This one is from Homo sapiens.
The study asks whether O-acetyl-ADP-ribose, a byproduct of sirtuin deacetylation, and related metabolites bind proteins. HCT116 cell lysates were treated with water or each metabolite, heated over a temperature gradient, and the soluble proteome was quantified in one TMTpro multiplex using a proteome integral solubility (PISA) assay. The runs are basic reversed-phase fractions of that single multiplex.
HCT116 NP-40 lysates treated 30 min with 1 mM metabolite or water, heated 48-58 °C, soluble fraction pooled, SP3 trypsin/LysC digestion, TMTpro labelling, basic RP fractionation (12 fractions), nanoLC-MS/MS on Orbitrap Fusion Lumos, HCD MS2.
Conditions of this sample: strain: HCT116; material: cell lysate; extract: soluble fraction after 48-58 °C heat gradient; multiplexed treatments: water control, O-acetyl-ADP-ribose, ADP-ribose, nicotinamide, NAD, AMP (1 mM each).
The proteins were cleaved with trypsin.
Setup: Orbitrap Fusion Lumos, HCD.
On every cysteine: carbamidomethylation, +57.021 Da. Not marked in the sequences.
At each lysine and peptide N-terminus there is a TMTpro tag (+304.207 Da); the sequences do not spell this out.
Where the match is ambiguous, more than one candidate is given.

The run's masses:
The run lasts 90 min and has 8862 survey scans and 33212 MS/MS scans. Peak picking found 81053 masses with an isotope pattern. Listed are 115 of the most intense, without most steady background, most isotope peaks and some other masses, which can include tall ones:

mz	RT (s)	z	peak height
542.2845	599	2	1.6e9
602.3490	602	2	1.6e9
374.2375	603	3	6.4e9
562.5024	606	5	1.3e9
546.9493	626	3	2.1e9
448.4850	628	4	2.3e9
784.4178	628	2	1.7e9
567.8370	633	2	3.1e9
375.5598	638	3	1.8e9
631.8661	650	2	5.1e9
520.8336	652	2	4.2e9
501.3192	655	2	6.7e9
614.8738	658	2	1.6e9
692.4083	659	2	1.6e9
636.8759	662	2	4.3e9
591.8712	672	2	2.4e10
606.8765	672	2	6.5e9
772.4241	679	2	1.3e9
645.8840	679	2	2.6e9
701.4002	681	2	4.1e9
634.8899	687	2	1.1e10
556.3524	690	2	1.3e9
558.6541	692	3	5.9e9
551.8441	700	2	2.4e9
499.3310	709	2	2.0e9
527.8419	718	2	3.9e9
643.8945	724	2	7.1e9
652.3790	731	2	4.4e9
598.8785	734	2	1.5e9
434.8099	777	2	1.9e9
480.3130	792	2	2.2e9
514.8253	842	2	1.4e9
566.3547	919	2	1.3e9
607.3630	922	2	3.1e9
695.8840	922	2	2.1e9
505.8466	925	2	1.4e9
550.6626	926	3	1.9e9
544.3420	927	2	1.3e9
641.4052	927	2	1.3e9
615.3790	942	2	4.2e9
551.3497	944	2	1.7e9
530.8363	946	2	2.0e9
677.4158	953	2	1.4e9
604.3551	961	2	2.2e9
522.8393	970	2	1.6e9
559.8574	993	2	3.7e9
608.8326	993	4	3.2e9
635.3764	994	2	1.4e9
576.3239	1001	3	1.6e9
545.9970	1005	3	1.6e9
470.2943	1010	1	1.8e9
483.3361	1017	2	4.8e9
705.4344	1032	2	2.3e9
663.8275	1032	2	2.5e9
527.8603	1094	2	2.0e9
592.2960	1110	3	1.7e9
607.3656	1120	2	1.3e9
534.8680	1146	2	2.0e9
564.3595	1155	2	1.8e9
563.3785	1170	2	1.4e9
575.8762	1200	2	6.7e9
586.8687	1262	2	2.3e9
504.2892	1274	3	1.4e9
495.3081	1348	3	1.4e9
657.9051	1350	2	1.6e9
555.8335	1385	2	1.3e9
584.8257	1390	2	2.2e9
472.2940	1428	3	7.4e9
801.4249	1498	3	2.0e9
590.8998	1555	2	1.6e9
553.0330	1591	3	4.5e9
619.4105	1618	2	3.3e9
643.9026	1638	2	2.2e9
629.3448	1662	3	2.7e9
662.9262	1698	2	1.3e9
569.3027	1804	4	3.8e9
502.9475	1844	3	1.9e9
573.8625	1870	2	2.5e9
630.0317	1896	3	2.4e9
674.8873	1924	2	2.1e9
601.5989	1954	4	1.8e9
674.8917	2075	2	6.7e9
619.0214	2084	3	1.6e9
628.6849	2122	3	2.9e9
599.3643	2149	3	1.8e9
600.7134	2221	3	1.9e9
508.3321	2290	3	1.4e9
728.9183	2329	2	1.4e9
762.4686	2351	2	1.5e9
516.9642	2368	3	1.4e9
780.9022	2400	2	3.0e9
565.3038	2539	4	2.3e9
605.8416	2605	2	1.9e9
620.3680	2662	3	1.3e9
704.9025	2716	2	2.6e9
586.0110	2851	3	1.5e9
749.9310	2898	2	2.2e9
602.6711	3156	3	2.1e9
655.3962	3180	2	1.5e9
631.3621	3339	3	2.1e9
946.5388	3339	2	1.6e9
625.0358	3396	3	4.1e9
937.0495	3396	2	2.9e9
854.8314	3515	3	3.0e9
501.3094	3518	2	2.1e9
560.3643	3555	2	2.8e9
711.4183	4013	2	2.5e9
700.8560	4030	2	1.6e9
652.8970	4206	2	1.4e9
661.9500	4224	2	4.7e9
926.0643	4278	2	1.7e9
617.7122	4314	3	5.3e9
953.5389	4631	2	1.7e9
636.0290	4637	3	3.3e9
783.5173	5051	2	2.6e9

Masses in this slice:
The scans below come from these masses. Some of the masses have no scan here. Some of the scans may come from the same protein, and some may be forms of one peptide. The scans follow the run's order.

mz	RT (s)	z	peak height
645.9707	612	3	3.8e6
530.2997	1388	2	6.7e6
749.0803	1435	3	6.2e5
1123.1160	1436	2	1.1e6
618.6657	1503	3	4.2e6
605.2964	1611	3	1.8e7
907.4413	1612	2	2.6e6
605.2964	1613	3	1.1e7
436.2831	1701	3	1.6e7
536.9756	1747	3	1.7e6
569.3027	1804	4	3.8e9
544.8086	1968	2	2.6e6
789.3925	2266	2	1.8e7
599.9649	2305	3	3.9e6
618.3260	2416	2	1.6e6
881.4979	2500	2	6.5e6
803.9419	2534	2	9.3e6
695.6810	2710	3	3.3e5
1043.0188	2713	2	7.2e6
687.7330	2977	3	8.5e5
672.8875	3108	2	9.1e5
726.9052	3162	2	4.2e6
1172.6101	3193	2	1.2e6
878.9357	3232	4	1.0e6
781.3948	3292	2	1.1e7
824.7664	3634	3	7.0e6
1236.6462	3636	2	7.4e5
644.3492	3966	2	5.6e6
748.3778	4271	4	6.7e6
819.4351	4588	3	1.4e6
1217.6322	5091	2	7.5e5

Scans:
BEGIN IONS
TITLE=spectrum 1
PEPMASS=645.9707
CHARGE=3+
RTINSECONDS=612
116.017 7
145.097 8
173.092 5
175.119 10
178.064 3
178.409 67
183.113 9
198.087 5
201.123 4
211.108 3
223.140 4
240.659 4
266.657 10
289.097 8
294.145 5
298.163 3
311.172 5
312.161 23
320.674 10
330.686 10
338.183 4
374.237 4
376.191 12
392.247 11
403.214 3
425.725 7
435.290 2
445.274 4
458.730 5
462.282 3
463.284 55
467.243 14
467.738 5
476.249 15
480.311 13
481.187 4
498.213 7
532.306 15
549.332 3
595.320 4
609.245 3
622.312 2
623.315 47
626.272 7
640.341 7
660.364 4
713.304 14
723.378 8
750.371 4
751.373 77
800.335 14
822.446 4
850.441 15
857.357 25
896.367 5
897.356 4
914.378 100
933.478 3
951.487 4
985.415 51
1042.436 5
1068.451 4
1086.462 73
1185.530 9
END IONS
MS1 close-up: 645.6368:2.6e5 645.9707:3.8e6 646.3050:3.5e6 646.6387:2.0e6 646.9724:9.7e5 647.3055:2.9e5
Labelled peaks:
914.378 y8
751.373 b4
1086.462 y10
463.284 b2
985.415 y9
623.315 b3
857.357 y7
850.441 b5
800.335 y6
713.304 y5
392.247 b1
175.119 y1
1185.530 y11
183.113 internal VT-H2O
289.097 internal CQ
145.097 internal TA-CO
723.378 a4
498.213 y3
626.272 y4
896.367 y8-H2O
173.092 internal TA
595.320 a3
1068.451 y10-H2O
951.487 b6
897.356 y8-NH3
822.446 a5
338.183 y2
481.187 y3-NH3
201.123 internal VT
445.274 b2-H2O
933.478 b6-H2O
609.245 y4-NH3
435.290 a2
First choice: SACQVTAGGSSQCYR (prob. 99%)
Protein: Transcription termination factor 2 (TTF2, Q9UNY4)

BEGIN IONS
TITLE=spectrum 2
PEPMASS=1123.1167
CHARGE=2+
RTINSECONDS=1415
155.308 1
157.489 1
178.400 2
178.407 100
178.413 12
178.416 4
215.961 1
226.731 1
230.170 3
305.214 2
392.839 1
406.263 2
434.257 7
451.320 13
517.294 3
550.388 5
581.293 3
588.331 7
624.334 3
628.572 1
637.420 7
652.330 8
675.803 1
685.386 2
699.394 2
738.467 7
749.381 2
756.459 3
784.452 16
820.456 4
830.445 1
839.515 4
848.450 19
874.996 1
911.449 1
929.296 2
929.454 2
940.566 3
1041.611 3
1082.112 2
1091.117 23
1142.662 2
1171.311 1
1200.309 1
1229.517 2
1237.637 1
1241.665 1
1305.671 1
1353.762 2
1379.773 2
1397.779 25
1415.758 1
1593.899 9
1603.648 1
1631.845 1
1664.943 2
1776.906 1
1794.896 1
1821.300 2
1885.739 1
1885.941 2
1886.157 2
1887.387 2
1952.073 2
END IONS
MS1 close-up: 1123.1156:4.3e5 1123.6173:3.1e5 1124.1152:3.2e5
Labelled peaks:
1397.779 y11
1091.117 parent-CH4SO++
848.450 b5
784.452 b5-CH4SO
451.320 y1
1593.899 y13
652.330 b3
637.420 y3
434.257 b1
588.331 b3-CH4SO
738.467 y4
550.388 y2
820.456 a5
839.515 y5
581.293 b2
940.566 y6
624.334 a3
1041.611 y7
517.294 b2-CH4SO
1142.662 y8
1379.773 y11-H2O
699.394 y11++
1664.943 y14
305.214 cleaved tag
749.381 b4
406.263 a1
685.386 b4-CH4SO
1241.665 b10-CH4SO
1776.906 b15-H2O
1631.845 b14-CH4SO
1794.896 b15
1305.671 b10
830.445 b5-H2O
First choice: EM[+15.9949]APVPGTTTTTTSVK (prob. 99%)
Protein: E3 ubiquitin-protein ligase BRE1B (RNF40, O75150)

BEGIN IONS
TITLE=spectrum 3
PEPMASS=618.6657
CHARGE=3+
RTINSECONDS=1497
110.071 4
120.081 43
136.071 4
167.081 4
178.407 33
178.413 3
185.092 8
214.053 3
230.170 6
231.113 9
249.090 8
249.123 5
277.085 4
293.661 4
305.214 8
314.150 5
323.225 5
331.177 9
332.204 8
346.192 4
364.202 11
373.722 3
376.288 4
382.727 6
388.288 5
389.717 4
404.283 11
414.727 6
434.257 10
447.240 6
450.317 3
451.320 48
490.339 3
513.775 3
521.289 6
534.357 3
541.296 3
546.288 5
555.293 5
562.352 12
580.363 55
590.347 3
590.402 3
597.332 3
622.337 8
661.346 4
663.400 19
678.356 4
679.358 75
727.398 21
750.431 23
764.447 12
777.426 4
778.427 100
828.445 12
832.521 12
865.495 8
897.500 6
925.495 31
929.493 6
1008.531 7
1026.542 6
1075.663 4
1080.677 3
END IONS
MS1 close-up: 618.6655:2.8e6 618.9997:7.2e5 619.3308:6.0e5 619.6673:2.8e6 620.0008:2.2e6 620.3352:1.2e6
Labelled peaks:
778.427 b5
679.358 b4
580.363 y2
451.320 y1
120.081 Imm-F
925.495 b6
750.431 a5
727.398 y3
663.400 y3-CH4SO
764.447 y4-CH4SO
828.445 y4
562.352 y2-H2O
364.202 y3++
434.257 b1
231.113 internal FT-H2O
622.337 b3
305.214 cleaved tag
865.495 y5-CH4SO
249.090 internal TM[+15.9949]
332.204 y3-CH4SO++
1008.531 b7-H2O
414.727 y4++
1026.542 b7
382.727 y4-CH4SO++
929.493 y5
897.500 a6
521.289 b2
249.123 internal FT
277.085 internal M[+15.9949]E
661.346 b4-H2O
597.332 parent-CH4SO+++
First choice: ESTGVFTTM[+15.9949]EK (prob. 99%)
Protein: Glyceraldehyde-3-phosphate dehydrogenase (GAPDH, P04406)

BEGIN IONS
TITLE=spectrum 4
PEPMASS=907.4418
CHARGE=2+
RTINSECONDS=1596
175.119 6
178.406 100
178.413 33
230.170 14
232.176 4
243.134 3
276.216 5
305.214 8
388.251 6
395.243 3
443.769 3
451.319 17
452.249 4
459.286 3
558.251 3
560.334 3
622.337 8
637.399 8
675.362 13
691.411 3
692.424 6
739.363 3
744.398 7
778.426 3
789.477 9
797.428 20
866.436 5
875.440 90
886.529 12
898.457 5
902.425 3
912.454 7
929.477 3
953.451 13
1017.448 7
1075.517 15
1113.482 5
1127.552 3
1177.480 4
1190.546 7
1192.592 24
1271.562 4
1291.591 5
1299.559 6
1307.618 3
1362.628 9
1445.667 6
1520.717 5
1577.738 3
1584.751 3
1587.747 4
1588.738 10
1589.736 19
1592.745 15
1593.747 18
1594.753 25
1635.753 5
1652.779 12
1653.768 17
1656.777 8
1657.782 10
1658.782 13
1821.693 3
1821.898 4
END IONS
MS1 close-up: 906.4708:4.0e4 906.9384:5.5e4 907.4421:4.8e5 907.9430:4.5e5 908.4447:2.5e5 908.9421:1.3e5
Labelled peaks:
875.440 parent-CH4SO++
797.428 y3
451.319 y1
1075.517 y5
953.451 b6-CH4SO
675.362 b4-CH4SO
1362.628 y8
305.214 cleaved tag
637.399 y2
1017.448 b6
912.454 y4
1190.546 y6
1299.559 b8-CH4SO
1113.482 b7-CH4SO
1291.591 y7
452.249 b1
1177.480 b7
560.334 b3-CH4SO
902.425 b5
459.286 b2-CH4SO
739.363 b4
First choice: M[+15.9949]ATDYDCWK (prob. 99%)
Protein: S-methyl-5'-thioadenosine phosphorylase (MTAP, Q13126)

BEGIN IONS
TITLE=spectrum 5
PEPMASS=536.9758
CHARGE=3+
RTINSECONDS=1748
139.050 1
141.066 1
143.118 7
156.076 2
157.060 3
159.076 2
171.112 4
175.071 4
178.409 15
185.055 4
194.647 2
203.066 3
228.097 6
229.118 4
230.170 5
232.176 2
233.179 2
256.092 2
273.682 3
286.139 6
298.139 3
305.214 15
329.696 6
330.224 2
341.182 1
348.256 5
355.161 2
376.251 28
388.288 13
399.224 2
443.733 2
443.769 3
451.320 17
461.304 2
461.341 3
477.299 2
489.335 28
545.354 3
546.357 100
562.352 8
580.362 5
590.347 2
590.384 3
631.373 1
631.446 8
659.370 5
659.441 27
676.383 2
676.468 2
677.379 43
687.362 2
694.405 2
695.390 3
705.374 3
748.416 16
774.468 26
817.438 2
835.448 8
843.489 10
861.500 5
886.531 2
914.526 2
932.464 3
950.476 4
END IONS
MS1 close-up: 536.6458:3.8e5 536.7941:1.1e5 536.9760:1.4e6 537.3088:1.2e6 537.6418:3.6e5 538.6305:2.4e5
Labelled peaks: none made
First choice: unassigned

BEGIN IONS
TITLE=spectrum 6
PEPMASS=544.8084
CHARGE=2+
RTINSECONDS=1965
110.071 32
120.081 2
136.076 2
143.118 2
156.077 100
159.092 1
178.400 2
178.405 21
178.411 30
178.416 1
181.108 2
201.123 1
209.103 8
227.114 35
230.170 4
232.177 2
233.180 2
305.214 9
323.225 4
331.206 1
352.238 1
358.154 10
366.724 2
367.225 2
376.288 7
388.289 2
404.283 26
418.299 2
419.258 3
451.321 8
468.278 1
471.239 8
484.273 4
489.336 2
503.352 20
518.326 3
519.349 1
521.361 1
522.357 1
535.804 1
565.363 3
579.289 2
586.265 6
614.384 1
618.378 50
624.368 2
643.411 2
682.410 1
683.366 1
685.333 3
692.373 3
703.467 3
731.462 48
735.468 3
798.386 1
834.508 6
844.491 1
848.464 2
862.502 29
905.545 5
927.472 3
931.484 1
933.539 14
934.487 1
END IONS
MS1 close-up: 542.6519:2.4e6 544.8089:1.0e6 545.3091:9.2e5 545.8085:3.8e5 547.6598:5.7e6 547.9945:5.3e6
Labelled peaks:
156.077 y1
618.378 b3
731.462 b4
227.114 y2
110.071 Imm-H
862.502 b5
404.283 b1
503.352 b2
933.539 b6
358.154 y3
305.214 cleaved tag
209.103 y2-H2O
471.239 y4
376.288 a1
834.508 a5
586.265 y5
905.545 a6
703.467 a4
685.333 y6
535.804 parent-H2O++
844.491 b5-H2O
First choice: VVDLMAH (prob. 99%)
Protein: Glyceraldehyde-3-phosphate dehydrogenase (GAPDH, P04406)

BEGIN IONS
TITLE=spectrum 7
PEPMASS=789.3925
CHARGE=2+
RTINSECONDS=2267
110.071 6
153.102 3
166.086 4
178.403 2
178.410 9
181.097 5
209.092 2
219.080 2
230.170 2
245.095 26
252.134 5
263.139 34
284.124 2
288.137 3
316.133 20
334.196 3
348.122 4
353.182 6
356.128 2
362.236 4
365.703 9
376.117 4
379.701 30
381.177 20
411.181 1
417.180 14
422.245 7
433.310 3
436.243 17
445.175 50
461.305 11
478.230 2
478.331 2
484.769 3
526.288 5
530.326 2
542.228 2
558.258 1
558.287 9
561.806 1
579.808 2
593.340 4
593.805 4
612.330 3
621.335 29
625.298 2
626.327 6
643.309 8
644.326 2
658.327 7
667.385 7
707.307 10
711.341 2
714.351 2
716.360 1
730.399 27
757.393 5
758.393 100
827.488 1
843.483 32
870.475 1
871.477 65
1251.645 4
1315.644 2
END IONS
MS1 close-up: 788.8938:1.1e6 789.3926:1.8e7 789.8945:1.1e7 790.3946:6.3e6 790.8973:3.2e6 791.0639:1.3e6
Labelled peaks:
758.393 b4
871.477 b5
445.175 internal PM[+15.9949]AE
263.139 y2
843.483 a5
621.335 b3
730.399 a4
245.095 internal PM[+15.9949]
316.133 internal PM[+15.9949]A
436.243 b5++
461.305 b2
707.307 y6
558.287 b7++
643.309 y6-CH4SO
658.327 b9++
110.071 Imm-H
757.393 parent-CH4SO++
593.805 b8++
348.122 internal M[+15.9949]AE
1251.645 b9-CH4SO
593.340 a3
362.236 b1
166.086 y1
484.769 b6++
433.310 a2
1315.644 b9
219.080 internal M[+15.9949]A
542.228 internal PM[+15.9949]AEP
411.181 internal CHI
First choice: GVCHIPM[+15.9949]AEPF (prob. 99%)
Protein: S-methyl-5'-thioadenosine phosphorylase (MTAP, Q13126)

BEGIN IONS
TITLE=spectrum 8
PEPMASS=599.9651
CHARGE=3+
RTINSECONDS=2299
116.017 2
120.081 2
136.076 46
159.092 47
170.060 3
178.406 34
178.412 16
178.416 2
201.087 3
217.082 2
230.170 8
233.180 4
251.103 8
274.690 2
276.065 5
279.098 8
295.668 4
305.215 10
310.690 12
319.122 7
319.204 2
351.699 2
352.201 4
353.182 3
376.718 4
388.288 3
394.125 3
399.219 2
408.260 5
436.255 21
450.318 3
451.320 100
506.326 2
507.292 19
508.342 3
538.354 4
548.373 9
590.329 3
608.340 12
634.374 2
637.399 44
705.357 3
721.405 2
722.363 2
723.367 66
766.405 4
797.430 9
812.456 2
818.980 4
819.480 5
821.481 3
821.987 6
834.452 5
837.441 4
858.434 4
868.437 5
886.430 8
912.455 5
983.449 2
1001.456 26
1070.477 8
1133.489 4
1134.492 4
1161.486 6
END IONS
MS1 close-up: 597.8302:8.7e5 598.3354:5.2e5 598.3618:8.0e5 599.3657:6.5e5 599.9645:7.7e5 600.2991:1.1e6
Compared with scan 4, this peptide measures about 16.00 Da lighter. The peaks in common include that scan's y1, y2, y3 and y4. Moved by the same mass: that scan's b1 to 436.255, b4 to 723.367, b5 to 886.430, b6 to 1001.456, b7 to 1161.486.
Labelled peaks:
451.320 y1
723.367 b4
159.092 Imm-W
136.076 Imm-Y
637.399 y2
1001.456 b6
436.255 b1
507.292 b2
608.340 b3
310.690 y2-NH3++
305.215 cleaved tag
797.430 y3
251.103 internal DY-CO
279.098 internal DY
886.430 b5
1161.486 b7
912.455 y4
408.260 a1
276.065 internal DC
1134.492 a7 isotope
858.434 a5
1133.489 a7
394.125 internal DYD
590.329 b3-H2O
705.357 b4-H2O
399.219 y3++
319.204 y2++
217.082 internal TD
983.449 b6-H2O
First choice: MATDYDCWK (prob. 99%)
Protein: S-methyl-5'-thioadenosine phosphorylase (MTAP, Q13126)

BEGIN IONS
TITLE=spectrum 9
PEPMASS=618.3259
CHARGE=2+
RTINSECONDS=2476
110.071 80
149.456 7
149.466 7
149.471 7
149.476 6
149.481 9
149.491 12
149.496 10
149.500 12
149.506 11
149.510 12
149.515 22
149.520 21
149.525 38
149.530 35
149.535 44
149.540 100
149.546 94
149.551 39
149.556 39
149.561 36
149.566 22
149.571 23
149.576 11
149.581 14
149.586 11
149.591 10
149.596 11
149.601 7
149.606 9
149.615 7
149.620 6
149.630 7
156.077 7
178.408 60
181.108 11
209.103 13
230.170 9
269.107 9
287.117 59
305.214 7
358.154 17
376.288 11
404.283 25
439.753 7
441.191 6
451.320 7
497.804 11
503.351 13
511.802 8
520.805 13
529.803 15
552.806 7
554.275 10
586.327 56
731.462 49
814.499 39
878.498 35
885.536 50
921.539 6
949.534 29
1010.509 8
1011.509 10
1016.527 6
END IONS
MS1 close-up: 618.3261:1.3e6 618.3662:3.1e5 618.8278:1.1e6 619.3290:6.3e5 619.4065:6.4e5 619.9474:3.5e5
Relative to scan 6, this peptide measures about 147.04 Da heavier. Shared peaks include that scan's b1, b2 and b4.
Labelled peaks:
110.071 Imm-H
287.117 y2
586.327 parent-CH4SO++
885.536 b6-CH4SO
731.462 b4
814.499 b5-CH4SO
878.498 b5
949.534 b6
404.283 b1
358.154 y3
503.351 b2
376.288 a1
554.275 y5-CH4SO
269.107 y2-H2O
305.214 cleaved tag
921.539 a6
441.191 y4-CH4SO
First choice: VVDLM[+15.9949]AHM (prob. 99%)
Protein: Glyceraldehyde-3-phosphate dehydrogenase (GAPDH, P04406)

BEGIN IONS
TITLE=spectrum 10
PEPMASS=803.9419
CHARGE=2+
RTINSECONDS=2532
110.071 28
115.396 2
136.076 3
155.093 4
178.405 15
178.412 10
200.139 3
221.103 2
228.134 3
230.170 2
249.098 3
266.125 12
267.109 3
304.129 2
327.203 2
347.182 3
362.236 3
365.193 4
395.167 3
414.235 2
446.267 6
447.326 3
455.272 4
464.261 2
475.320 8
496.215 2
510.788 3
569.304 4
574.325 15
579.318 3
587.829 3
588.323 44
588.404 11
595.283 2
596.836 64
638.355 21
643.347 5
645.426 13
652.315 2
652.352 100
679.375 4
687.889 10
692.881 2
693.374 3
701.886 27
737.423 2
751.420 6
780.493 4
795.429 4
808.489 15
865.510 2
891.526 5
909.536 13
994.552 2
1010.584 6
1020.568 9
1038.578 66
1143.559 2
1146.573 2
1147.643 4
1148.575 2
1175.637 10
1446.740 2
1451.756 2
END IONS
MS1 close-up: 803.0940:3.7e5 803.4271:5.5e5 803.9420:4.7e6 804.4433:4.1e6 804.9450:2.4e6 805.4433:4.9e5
Labelled peaks:
652.352 b9++
1038.578 b7
588.323 b8++
110.071 Imm-H
701.886 b10++
808.489 b5
645.426 b4
909.536 b6
266.125 internal HQ
588.404 b3
1175.637 b8
1020.568 b7-H2O
475.320 b2
1010.584 a7
751.420 b11++
643.347 b9-H2O++
891.526 b6-H2O
569.304 y5
365.193 internal HQV
780.493 a5
795.429 parent-NH3++
1147.643 a8
267.109 internal EH
362.236 b1
200.139 internal QV-CO
228.134 internal QV
395.167 internal EHQ
136.076 Imm-Y
693.374 b10-NH3++
579.318 b8-H2O++
447.326 a2
249.098 internal EH-H2O
692.881 b10-H2O++
496.215 internal TEHQ
327.203 internal QVV
414.235 y4-H2O
464.261 internal HQVV
First choice: GILGYTEHQVVS (prob. 99%)
Protein: Glyceraldehyde-3-phosphate dehydrogenase (GAPDH, P04406)

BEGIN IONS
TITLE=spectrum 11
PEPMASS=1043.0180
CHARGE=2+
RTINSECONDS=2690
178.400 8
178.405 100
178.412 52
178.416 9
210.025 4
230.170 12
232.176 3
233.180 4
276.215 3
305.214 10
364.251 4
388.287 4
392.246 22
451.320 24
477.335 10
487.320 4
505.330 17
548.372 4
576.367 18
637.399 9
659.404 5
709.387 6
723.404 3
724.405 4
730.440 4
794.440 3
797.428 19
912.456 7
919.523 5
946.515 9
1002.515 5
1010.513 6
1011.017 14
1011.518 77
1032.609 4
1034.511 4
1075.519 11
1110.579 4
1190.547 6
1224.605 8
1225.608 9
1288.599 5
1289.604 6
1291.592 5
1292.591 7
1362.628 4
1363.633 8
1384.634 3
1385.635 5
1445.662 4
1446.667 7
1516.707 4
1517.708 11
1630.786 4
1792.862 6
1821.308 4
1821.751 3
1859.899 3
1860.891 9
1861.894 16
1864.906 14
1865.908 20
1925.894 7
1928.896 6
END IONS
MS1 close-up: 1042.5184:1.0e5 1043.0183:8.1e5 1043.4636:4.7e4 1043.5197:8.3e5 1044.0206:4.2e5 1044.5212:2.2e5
Against scan 4, the neutral mass is about 271.15 Da heavier. The peaks in common include that scan's y1, y2, y3, y4, y5, y6, y7 and y8. Shifted by that mass: that scan's b1 to 723.404 (b4 here), b4 to 1010.513 (b7 here), b6 to 1288.599 (b9 here).
Labelled peaks:
451.320 y1
392.246 b1
797.428 y3
576.367 b3
505.330 b2
1011.017 parent-CH4SO++
1075.519 y5
305.214 cleaved tag
477.335 a2
637.399 y2
1225.608 b9-CH4SO isotope
946.515 b7-CH4SO
1224.605 b9-CH4SO
1446.667 y9-CH4SO isotope
912.456 y4
1292.591 y7 isotope
1010.513 b7
1190.547 y6
1289.604 b9 isotope
659.404 b4-CH4SO
1288.599 b9
1385.635 b10-CH4SO isotope
1291.592 y7
1445.662 y9-CH4SO
730.440 b5-CH4SO
487.320 b2-H2O
1516.707 y10-CH4SO
364.251 a1
1362.628 y8
1034.511 parent-NH3++
548.372 a3
794.440 b5
723.404 b4
1384.634 b10-CH4SO
First choice: SIAM[+15.9949]ATDYDCWK (prob. 99%)
Protein: S-methyl-5'-thioadenosine phosphorylase (MTAP, Q13126)

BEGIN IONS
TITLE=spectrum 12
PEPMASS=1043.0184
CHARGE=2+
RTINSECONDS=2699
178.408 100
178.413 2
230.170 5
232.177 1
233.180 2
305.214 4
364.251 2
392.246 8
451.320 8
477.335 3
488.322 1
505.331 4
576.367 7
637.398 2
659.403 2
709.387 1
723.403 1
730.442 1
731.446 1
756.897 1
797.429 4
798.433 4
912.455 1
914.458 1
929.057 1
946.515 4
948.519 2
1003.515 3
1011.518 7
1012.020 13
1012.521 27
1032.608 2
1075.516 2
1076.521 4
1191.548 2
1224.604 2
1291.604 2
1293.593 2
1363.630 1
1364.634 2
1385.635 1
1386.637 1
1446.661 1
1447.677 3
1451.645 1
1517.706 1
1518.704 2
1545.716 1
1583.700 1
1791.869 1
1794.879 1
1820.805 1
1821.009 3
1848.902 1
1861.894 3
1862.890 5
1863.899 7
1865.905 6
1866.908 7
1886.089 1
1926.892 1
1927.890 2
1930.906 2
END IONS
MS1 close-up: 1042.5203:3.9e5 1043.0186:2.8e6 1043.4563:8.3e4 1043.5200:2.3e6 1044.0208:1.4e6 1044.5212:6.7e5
The same precursor as scan 11 and at about the same time. The peaks in common include scan 11's b3, b4, y1, y2, y3, y4, y5 and y7.
Labelled peaks:
392.246 b1
451.320 y1
576.367 b3
505.331 b2
797.429 y3
946.515 b7-CH4SO
305.214 cleaved tag
477.335 a2
1224.604 b9-CH4SO
637.398 y2
1291.604 y7
1075.516 y5
364.251 a1
659.403 b4-CH4SO
912.455 y4
723.403 b4
730.442 b5-CH4SO
First choice: SIAM[+15.9949]ATDYDCWK (prob. 99%)
Protein: S-methyl-5'-thioadenosine phosphorylase (MTAP, Q13126)

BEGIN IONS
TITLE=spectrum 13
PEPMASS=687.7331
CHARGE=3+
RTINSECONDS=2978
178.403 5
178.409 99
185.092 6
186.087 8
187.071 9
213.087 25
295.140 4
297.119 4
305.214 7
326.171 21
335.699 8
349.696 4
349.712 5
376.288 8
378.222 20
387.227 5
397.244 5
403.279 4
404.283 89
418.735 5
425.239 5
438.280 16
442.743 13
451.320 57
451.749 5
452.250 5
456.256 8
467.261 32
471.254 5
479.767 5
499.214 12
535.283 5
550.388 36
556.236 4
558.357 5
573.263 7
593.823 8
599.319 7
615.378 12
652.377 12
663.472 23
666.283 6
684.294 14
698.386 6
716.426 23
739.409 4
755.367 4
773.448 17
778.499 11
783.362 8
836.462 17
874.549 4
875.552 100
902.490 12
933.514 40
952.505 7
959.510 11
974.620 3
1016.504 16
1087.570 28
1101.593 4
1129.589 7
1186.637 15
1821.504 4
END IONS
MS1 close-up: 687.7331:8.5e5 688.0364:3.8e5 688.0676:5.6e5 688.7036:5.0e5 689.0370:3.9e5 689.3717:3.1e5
Labelled peaks:
875.552 y5
404.283 b1
451.320 y1
550.388 y2
1087.570 b9
213.087 internal PD
716.426 b5
663.472 y3
326.171 internal PDL
773.448 b6
438.280 y5++
1186.637 b10
902.490 b7
499.214 internal PGGTGE
615.378 b4
778.499 y4
959.510 b8
187.071 internal GE
186.087 internal GQ
376.288 a1
305.214 cleaved tag
185.092 internal PD-CO
558.357 b3
425.239 internal VPDL
974.620 y6
First choice: VPGGTGEGQVPDLVK (prob. 99%)
Protein: Glycerol-3-phosphate acyltransferase 2, mitochondrial (GPAT2, Q6NUI2)

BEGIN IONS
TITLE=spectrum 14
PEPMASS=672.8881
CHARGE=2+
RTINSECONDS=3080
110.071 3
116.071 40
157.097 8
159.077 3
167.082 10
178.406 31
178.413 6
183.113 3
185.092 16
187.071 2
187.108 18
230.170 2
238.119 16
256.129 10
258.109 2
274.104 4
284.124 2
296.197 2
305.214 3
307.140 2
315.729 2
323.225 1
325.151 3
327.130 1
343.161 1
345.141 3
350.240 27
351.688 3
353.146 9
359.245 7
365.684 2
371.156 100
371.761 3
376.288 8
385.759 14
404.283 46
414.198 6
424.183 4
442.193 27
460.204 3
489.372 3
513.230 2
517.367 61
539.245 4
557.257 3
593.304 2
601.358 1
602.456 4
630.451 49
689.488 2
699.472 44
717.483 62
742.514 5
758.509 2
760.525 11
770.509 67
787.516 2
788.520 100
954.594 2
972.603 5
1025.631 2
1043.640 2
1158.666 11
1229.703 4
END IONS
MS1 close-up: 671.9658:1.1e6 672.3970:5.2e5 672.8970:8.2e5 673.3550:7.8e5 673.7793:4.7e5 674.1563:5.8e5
Labelled peaks:
371.156 internal PSAD
788.520 b5
770.509 b5-H2O
717.483 b4
517.367 b2
630.451 b3
404.283 b1
699.472 b4-H2O
116.071 y1
442.193 y5-H2O
187.108 y2
238.119 internal SAP-H2O
185.092 internal PS
760.525 a5
1158.666 b9
256.129 internal SAP
167.082 internal PS-H2O
157.097 internal PS-CO
376.288 a1
972.603 b7
602.456 a3
539.245 y6-H2O
274.104 internal SAD
1229.703 b10
557.257 y6
305.214 cleaved tag
489.372 a2
460.204 y5
345.141 internal SADA
159.077 internal SA
954.594 b7-H2O
187.071 internal AD
689.488 a4
284.124 y3-H2O
1025.631 b8-H2O
258.109 internal ADA
1043.640 b8
343.161 internal SAPS
First choice: VIISAPSADAP (prob. 99%)
Protein: Glyceraldehyde-3-phosphate dehydrogenase (GAPDH, P04406)

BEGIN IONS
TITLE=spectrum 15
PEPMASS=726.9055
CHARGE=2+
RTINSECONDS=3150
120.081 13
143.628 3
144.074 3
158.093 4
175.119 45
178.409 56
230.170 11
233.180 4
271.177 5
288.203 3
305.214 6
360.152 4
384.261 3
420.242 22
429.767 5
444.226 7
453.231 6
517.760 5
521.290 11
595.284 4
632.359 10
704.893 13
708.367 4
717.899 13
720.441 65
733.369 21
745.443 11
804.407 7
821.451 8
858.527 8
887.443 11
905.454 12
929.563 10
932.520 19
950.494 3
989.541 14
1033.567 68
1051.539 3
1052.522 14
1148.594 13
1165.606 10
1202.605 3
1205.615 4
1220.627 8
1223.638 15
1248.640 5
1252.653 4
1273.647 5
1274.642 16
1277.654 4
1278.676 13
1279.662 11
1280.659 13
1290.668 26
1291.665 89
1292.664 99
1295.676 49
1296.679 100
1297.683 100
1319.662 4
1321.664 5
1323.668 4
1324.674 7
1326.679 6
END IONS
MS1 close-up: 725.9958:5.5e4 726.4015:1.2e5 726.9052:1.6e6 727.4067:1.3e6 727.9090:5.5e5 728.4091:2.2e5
Labelled peaks:
1033.567 y9
720.441 y6
175.119 y1
420.242 b1
733.369 b4
932.520 y8
1052.522 b7
717.899 parent-H2O++
120.081 Imm-F
905.454 b6
887.443 b6-H2O
521.290 b2
1165.606 b8
804.407 b5
305.214 cleaved tag
271.177 y2-NH3
158.093 y1-NH3
288.203 y2
384.261 y3-NH3
First choice: DTPDATFLLR (prob. 99%)
Protein: Metal transporter CNNM3 (CNNM3, Q8NE01)

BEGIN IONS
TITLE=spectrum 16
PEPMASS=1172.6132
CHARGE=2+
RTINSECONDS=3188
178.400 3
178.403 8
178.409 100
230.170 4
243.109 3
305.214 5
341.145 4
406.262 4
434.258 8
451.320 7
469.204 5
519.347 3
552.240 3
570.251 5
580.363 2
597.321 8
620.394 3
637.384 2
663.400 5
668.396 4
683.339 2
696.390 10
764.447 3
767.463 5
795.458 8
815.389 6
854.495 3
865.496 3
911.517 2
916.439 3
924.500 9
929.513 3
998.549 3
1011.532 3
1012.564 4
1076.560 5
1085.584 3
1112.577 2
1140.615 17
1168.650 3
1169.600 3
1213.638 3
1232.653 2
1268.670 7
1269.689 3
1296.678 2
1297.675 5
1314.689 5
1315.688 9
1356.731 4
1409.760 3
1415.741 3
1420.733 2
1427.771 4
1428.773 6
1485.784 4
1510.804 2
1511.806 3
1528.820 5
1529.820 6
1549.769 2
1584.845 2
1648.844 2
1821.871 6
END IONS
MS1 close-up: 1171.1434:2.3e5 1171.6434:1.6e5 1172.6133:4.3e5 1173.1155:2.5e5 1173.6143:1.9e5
Relative to scan 3, the neutral mass is about 490.24 Da heavier. Recurring here: scan 3's b1, y1 and y2. Shifted by that mass: that scan's b2 to 1011.532 (b6 here), b3 to 1112.577 (b7 here), b4 to 1169.600 (b8 here), b5 to 1268.670 (b9 here), b6 to 1415.741 (b10 here).
Labelled peaks:
1140.615 parent-CH4SO++
696.390 b3
1315.688 y9-H2O
924.500 b5
434.258 b1
597.321 b2
795.458 b4
1268.670 b9
451.320 y1
767.463 a4
663.400 y3-CH4SO
305.214 cleaved tag
1076.560 y6
1012.564 y6-CH4SO
668.396 a3
1485.784 y11-CH4SO
406.262 a1
1356.731 y10-CH4SO
865.496 y5-CH4SO
1415.741 b10
1168.650 y8-CH4SO
1169.600 b8
764.447 y4-CH4SO
1011.532 b6
1232.653 y8
1420.733 y10
1584.845 y12-CH4SO
1112.577 b7
1648.844 y12
580.363 y2
1549.769 y11
First choice: EYVVESTGVFTTM[+15.9949]EK (prob. 99%)
Protein: Glyceraldehyde-3-phosphate dehydrogenase (GAPDH, P04406)

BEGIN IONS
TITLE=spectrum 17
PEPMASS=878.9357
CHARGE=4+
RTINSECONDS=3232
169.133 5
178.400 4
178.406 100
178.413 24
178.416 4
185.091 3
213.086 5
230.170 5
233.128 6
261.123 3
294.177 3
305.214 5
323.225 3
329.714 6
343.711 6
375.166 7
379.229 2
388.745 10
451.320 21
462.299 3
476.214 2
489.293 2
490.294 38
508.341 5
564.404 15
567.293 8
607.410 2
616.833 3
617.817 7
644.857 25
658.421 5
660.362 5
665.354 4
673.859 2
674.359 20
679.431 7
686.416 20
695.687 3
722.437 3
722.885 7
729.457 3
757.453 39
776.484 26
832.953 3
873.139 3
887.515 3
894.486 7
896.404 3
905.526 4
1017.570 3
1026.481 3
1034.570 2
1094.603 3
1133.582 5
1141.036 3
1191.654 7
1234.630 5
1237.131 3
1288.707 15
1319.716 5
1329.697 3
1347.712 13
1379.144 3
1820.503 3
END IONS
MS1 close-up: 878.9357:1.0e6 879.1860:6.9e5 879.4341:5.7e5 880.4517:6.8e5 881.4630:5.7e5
Labelled peaks:
757.453 b5
490.294 b2
776.484 y4
451.320 y1
686.416 b4
564.404 y2
388.745 y4++
375.166 internal PYN
679.431 y3
658.421 a4
305.214 cleaved tag
905.526 y5
729.457 a5
1026.481 y14++
887.515 y5-H2O
462.299 a2
1141.036 y16++
1017.570 b7
896.404 y12++
1034.570 y6
476.214 internal PYNT
First choice: GQPVAPYNTTQFLM[+15.9949]DDHDQEEPDLK (prob. 99%)
Protein: Protein HEXIM1 (HEXIM1, O94992)

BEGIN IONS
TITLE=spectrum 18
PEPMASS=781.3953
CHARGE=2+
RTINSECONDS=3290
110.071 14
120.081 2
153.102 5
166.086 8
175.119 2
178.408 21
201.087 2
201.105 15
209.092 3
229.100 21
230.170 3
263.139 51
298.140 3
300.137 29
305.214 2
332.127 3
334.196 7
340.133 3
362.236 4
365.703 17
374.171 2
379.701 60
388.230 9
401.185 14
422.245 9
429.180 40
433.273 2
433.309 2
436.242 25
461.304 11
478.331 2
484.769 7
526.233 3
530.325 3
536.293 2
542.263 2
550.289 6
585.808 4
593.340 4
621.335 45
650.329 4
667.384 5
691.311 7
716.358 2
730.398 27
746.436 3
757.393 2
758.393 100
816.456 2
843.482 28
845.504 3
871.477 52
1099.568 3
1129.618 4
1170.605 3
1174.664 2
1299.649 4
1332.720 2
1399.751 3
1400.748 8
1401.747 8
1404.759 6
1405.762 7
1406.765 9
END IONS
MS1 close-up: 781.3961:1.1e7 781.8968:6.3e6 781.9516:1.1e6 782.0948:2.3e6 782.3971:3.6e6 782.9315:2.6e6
Relative to scan 7, this peptide measures about 15.99 Da lighter. Recurring here: that scan's b2, b3, b4, b5, b5++, b6++, y1 and y2. Moved by the same mass, divided by the ion's charge: that scan's b7++ to 550.289, b8++ to 585.808, b9 to 1299.649, b9++ to 650.329, y6 to 691.311.
Labelled peaks:
758.393 b4
871.477 b5
263.139 y2
621.335 b3
429.180 internal PMAE
300.137 internal PMA
843.482 a5
730.398 a4
436.242 b5++
229.100 internal PM
201.105 internal PM-CO
110.071 Imm-H
461.304 b2
166.086 y1
691.311 y6
484.769 b6++
550.289 b7++
593.340 a3
1299.649 b9
650.329 b9++
585.808 b8++
362.236 b1
332.127 internal MAE
298.140 internal AEP
1099.568 b7
1170.605 b8
526.233 internal PMAEP
374.171 y3-H2O
201.087 internal AE
120.081 Imm-F
433.309 a2
305.214 cleaved tag
First choice: GVCHIPMAEPF (prob. 99%)
Protein: S-methyl-5'-thioadenosine phosphorylase (MTAP, Q13126)

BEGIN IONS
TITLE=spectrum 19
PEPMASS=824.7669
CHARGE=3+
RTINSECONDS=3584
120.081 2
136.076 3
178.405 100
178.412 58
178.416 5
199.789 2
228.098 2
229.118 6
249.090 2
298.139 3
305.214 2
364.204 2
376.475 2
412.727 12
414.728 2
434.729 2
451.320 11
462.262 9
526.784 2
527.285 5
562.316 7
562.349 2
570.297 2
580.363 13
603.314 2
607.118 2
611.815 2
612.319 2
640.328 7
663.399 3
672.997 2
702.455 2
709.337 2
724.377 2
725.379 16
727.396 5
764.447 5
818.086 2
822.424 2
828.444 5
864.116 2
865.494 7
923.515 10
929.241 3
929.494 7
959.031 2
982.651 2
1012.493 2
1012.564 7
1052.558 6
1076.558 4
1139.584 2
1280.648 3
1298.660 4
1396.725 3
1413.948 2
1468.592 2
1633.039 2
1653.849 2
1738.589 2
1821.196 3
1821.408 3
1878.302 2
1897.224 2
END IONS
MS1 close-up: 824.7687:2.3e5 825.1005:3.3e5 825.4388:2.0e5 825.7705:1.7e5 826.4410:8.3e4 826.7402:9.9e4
Relative to scan 16, the neutral mass is about 128.07 Da heavier. The peaks in common include scan 16's y1, y2 and y6. Shifted by that mass: that scan's b1 to 562.316 (b3 here), b2 to 725.379 (b4 here), b4 to 923.515 (b6 here), b5 to 1052.558 (b7 here), b6 to 1139.584 (b8 here).
Labelled peaks:
725.379 b4
580.363 y2
451.320 y1
923.515 b6
865.494 y5-CH4SO
562.316 b3
929.494 y5
1012.564 y6-CH4SO
1052.558 b7
828.444 y4
764.447 y4-CH4SO
727.396 y3
1076.558 y6
663.399 y3-CH4SO
136.076 Imm-Y
1396.725 b11
1139.584 b8
120.081 Imm-F
414.728 y4++
305.214 cleaved tag
562.349 y2-H2O
364.204 y3++
First choice: GAEYVVESTGVFTTM[+15.9949]EK (prob. 99%)
Protein: Glyceraldehyde-3-phosphate dehydrogenase (GAPDH, P04406)

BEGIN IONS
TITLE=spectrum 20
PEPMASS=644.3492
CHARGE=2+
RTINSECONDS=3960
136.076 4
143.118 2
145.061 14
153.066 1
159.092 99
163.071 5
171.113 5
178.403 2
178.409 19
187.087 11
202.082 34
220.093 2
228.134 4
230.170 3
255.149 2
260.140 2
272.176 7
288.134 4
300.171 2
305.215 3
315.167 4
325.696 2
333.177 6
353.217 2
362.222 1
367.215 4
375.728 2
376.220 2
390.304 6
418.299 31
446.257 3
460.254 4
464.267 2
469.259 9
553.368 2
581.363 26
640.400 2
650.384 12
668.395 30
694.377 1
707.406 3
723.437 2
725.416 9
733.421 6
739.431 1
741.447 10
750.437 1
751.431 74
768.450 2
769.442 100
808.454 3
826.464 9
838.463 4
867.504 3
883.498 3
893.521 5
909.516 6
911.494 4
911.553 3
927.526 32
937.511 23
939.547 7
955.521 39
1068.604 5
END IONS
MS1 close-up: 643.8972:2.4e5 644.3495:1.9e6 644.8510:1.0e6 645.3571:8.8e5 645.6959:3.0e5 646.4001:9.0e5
Labelled peaks:
769.442 b4
159.092 Imm-W
751.431 b4-H2O
955.521 b5
202.082 y3-H2O
927.526 a5
418.299 b1
668.395 b3
581.363 b2
937.511 b5-H2O
145.061 y2-H2O
650.384 b3-H2O
741.447 a4
272.176 internal WI-CO
390.304 a1
333.177 y4
163.071 y2
171.113 internal IG
1068.604 b6
315.167 y4-H2O
136.076 Imm-Y
288.134 internal TW
228.134 internal IGG
305.215 cleaved tag
220.093 y3
260.140 internal TW-CO
640.400 a3
553.368 a2
300.171 internal WI
143.118 internal IG-CO
First choice: LYSTWIGGS (prob. 99%)
Protein: Beta-centractin (ACTR1B, P42025) (or a close relative)

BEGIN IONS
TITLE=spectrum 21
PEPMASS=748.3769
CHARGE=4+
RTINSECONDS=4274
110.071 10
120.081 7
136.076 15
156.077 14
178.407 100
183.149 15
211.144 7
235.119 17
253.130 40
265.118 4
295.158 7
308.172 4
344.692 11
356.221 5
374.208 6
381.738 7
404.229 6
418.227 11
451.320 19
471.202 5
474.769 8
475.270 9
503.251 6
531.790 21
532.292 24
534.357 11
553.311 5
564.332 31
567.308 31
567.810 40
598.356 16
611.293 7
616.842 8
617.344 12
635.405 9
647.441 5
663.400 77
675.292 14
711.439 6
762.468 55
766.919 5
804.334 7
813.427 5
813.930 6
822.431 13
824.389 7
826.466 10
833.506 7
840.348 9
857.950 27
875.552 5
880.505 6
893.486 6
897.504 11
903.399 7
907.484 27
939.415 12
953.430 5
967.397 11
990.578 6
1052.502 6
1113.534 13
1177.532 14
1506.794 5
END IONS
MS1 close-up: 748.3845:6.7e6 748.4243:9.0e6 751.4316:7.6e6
Labelled peaks:
663.400 b4
762.468 b5
253.130 y2
564.332 b3
857.950 b15++
907.484 b16++
235.119 y2-H2O
183.149 internal PI-CO
136.076 Imm-Y
1177.532 y10
675.292 y6
156.077 y1
822.431 b14++
1113.534 y10-CH4SO
967.397 y8
110.071 Imm-H
635.405 a4
211.144 internal PI
120.081 Imm-F
611.293 y6-CH4SO
804.334 y7
903.399 y8-CH4SO
990.578 b7
374.208 internal PIY
813.930 b14-H2O++ isotope
503.251 internal PIYE
813.427 b14-H2O++
471.202 y4
875.552 b6
1506.794 b13
308.172 internal HAV
First choice: TTGVVLDSGDGVTHAVPIYEGFAM[+15.9949]PH (prob. 99%)
Protein: Beta-centractin (ACTR1B, P42025) (or a close relative)

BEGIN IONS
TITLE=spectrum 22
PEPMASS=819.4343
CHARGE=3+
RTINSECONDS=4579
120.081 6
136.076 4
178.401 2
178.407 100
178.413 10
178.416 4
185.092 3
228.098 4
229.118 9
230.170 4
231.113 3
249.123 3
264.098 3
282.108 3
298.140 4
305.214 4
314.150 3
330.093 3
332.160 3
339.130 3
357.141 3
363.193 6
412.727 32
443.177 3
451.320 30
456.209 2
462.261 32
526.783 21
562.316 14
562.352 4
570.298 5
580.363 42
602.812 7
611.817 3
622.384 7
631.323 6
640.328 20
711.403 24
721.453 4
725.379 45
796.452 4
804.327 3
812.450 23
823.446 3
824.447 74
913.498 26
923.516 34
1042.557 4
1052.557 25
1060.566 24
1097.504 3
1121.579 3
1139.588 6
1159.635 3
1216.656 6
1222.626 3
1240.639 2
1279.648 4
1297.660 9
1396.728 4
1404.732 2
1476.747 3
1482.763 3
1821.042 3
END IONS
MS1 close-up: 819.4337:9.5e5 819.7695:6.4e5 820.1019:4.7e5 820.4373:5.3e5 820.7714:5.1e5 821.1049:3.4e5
Against scan 19, this peptide measures about 16.00 Da lighter. Shared peaks include that scan's b3, b4, b6, b7, b8, b11, y1 and y2. Moved by the same mass: scan 19's y3 to 711.403, y4 to 812.450, y5 to 913.498, y6 to 1060.566.
Labelled peaks:
824.447 b5
725.379 b4
580.363 y2
923.516 b6
451.320 y1
913.498 y5
1052.557 b7
1060.566 y6
711.403 y3
812.450 y4
562.316 b3
229.118 internal VE
1297.660 b10
120.081 Imm-F
1216.656 y8
1139.588 b8
1279.648 b10-H2O
1042.557 y6-H2O
1396.728 b11
136.076 Imm-Y
562.352 y2-H2O
305.214 cleaved tag
796.452 a5
1159.635 y7
1121.579 b8-H2O
231.113 internal FT-H2O
249.123 internal FT
1222.626 b9-H2O
1404.732 y10
1240.639 b9
First choice: GAEYVVESTGVFTTMEK (prob. 99%)
Protein: Glyceraldehyde-3-phosphate dehydrogenase (GAPDH, P04406)

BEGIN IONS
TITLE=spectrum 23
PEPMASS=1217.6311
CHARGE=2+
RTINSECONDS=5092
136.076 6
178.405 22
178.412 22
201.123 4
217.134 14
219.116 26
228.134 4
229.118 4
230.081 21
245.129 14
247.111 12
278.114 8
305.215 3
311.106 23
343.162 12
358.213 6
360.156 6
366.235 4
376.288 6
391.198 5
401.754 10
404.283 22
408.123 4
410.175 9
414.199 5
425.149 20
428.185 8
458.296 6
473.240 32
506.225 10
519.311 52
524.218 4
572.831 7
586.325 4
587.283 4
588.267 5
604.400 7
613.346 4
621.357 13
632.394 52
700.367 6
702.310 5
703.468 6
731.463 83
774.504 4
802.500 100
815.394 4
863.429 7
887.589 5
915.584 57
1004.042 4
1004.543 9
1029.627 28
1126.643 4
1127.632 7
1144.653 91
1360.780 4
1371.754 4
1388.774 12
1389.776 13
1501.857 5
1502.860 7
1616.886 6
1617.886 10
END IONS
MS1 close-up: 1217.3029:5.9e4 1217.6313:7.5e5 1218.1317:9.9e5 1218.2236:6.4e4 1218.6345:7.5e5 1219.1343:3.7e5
Labelled peaks:
802.500 b5
1144.653 b8
731.463 b4
915.584 b6
632.394 b3
519.311 b2
473.240 internal DPFI
1029.627 b7
219.116 internal M[+15.9949]V-CO
311.106 internal YM[+15.9949]
404.283 b1
425.149 internal NYM[+15.9949]
217.134 internal PF-CO
245.129 internal PF
1389.776 b10 isotope
343.162 internal IND
1388.774 b10
247.111 internal M[+15.9949]V
1617.886 b12 isotope
506.225 internal DLNY
410.175 y3-H2O
278.114 internal NY
428.185 y3
1127.632 b8-NH3
1502.860 b11 isotope
604.400 a3
136.076 Imm-Y
360.156 internal DPF
700.367 internal PFIDLN
703.468 a4
1616.886 b12
376.288 a1
358.213 internal PFI
887.589 a6
414.199 internal AIND
1501.857 b11
391.198 internal LNY
201.123 internal DI-CO
228.134 internal IN
1360.780 a10
586.325 internal PFIDL
229.118 internal DI
1126.643 b8-H2O
1371.754 b10-NH3
524.218 internal NYM[+15.9949]V
774.504 a5
305.215 cleaved tag
First choice: VDIVAINDPFIDLNYM[+15.9949]VY (prob. 99%)
Protein: Glyceraldehyde-3-phosphate dehydrogenase (GAPDH, P04406)

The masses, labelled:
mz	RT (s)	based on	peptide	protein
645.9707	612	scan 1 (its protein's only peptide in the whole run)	SACQVTAGGSSQCYR	TTF2 (rests on one peptide)
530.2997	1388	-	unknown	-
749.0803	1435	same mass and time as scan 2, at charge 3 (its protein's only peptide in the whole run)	EM[+15.9949]APVPGTTTTTTSVK	RNF40 (rests on one peptide)
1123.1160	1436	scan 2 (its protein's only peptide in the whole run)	EM[+15.9949]APVPGTTTTTTSVK	RNF40 (rests on one peptide)
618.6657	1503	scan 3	ESTGVFTTM[+15.9949]EK	GAPDH
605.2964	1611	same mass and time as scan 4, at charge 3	M[+15.9949]ATDYDCWK	MTAP
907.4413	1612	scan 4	M[+15.9949]ATDYDCWK	MTAP
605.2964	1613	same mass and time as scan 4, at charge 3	M[+15.9949]ATDYDCWK	MTAP
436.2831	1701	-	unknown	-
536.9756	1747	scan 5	unknown	-
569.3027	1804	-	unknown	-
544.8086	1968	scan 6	VVDLMAH	GAPDH
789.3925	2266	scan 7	GVCHIPM[+15.9949]AEPF	MTAP
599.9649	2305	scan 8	MATDYDCWK	MTAP
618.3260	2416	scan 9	VVDLM[+15.9949]AHM	GAPDH
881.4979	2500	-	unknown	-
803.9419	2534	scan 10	GILGYTEHQVVS	GAPDH
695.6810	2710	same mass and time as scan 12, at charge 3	SIAM[+15.9949]ATDYDCWK	MTAP
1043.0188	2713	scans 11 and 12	SIAM[+15.9949]ATDYDCWK	MTAP
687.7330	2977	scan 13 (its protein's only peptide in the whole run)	VPGGTGEGQVPDLVK	GPAT2 (rests on one peptide)
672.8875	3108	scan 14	VIISAPSADAP	GAPDH
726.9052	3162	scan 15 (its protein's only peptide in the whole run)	DTPDATFLLR	CNNM3 (rests on one peptide)
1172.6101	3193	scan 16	EYVVESTGVFTTM[+15.9949]EK	GAPDH
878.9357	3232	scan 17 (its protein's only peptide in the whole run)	GQPVAPYNTTQFLM[+15.9949]DDHDQEEPDLK	HEXIM1 (rests on one peptide)
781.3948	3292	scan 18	GVCHIPMAEPF	MTAP
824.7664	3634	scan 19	GAEYVVESTGVFTTM[+15.9949]EK	GAPDH
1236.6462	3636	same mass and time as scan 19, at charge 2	GAEYVVESTGVFTTM[+15.9949]EK	GAPDH
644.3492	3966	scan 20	LYSTWIGGS	ACTR1B (or a close relative)
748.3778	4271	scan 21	TTGVVLDSGDGVTHAVPIYEGFAM[+15.9949]PH	ACTR1B (or a close relative)
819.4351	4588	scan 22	GAEYVVESTGVFTTMEK	GAPDH
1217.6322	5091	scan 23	VDIVAINDPFIDLNYM[+15.9949]VY	GAPDH

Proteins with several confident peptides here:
- Scans 3, 6, 9, 10, 14, 16, 19, 22 and 23: 8 peptides of Glyceraldehyde-3-phosphate dehydrogenase (GAPDH, P04406). These scans cover residues 28-45, 91-107, 119-129, 272-283 and 324-331 of its 335 residues.
- Scans 4, 7, 8, 11, 12 and 18: 3 peptides of S-methyl-5'-thioadenosine phosphorylase (MTAP, Q13126). These scans cover residues 134-144 and 214-225 of its 283 residues.
- Scans 20 and 21: 2 peptides of Beta-centractin (ACTR1B, P42025). These scans cover residues 153-178 and 337-345 of its 376 residues. Each could also come from a close relative.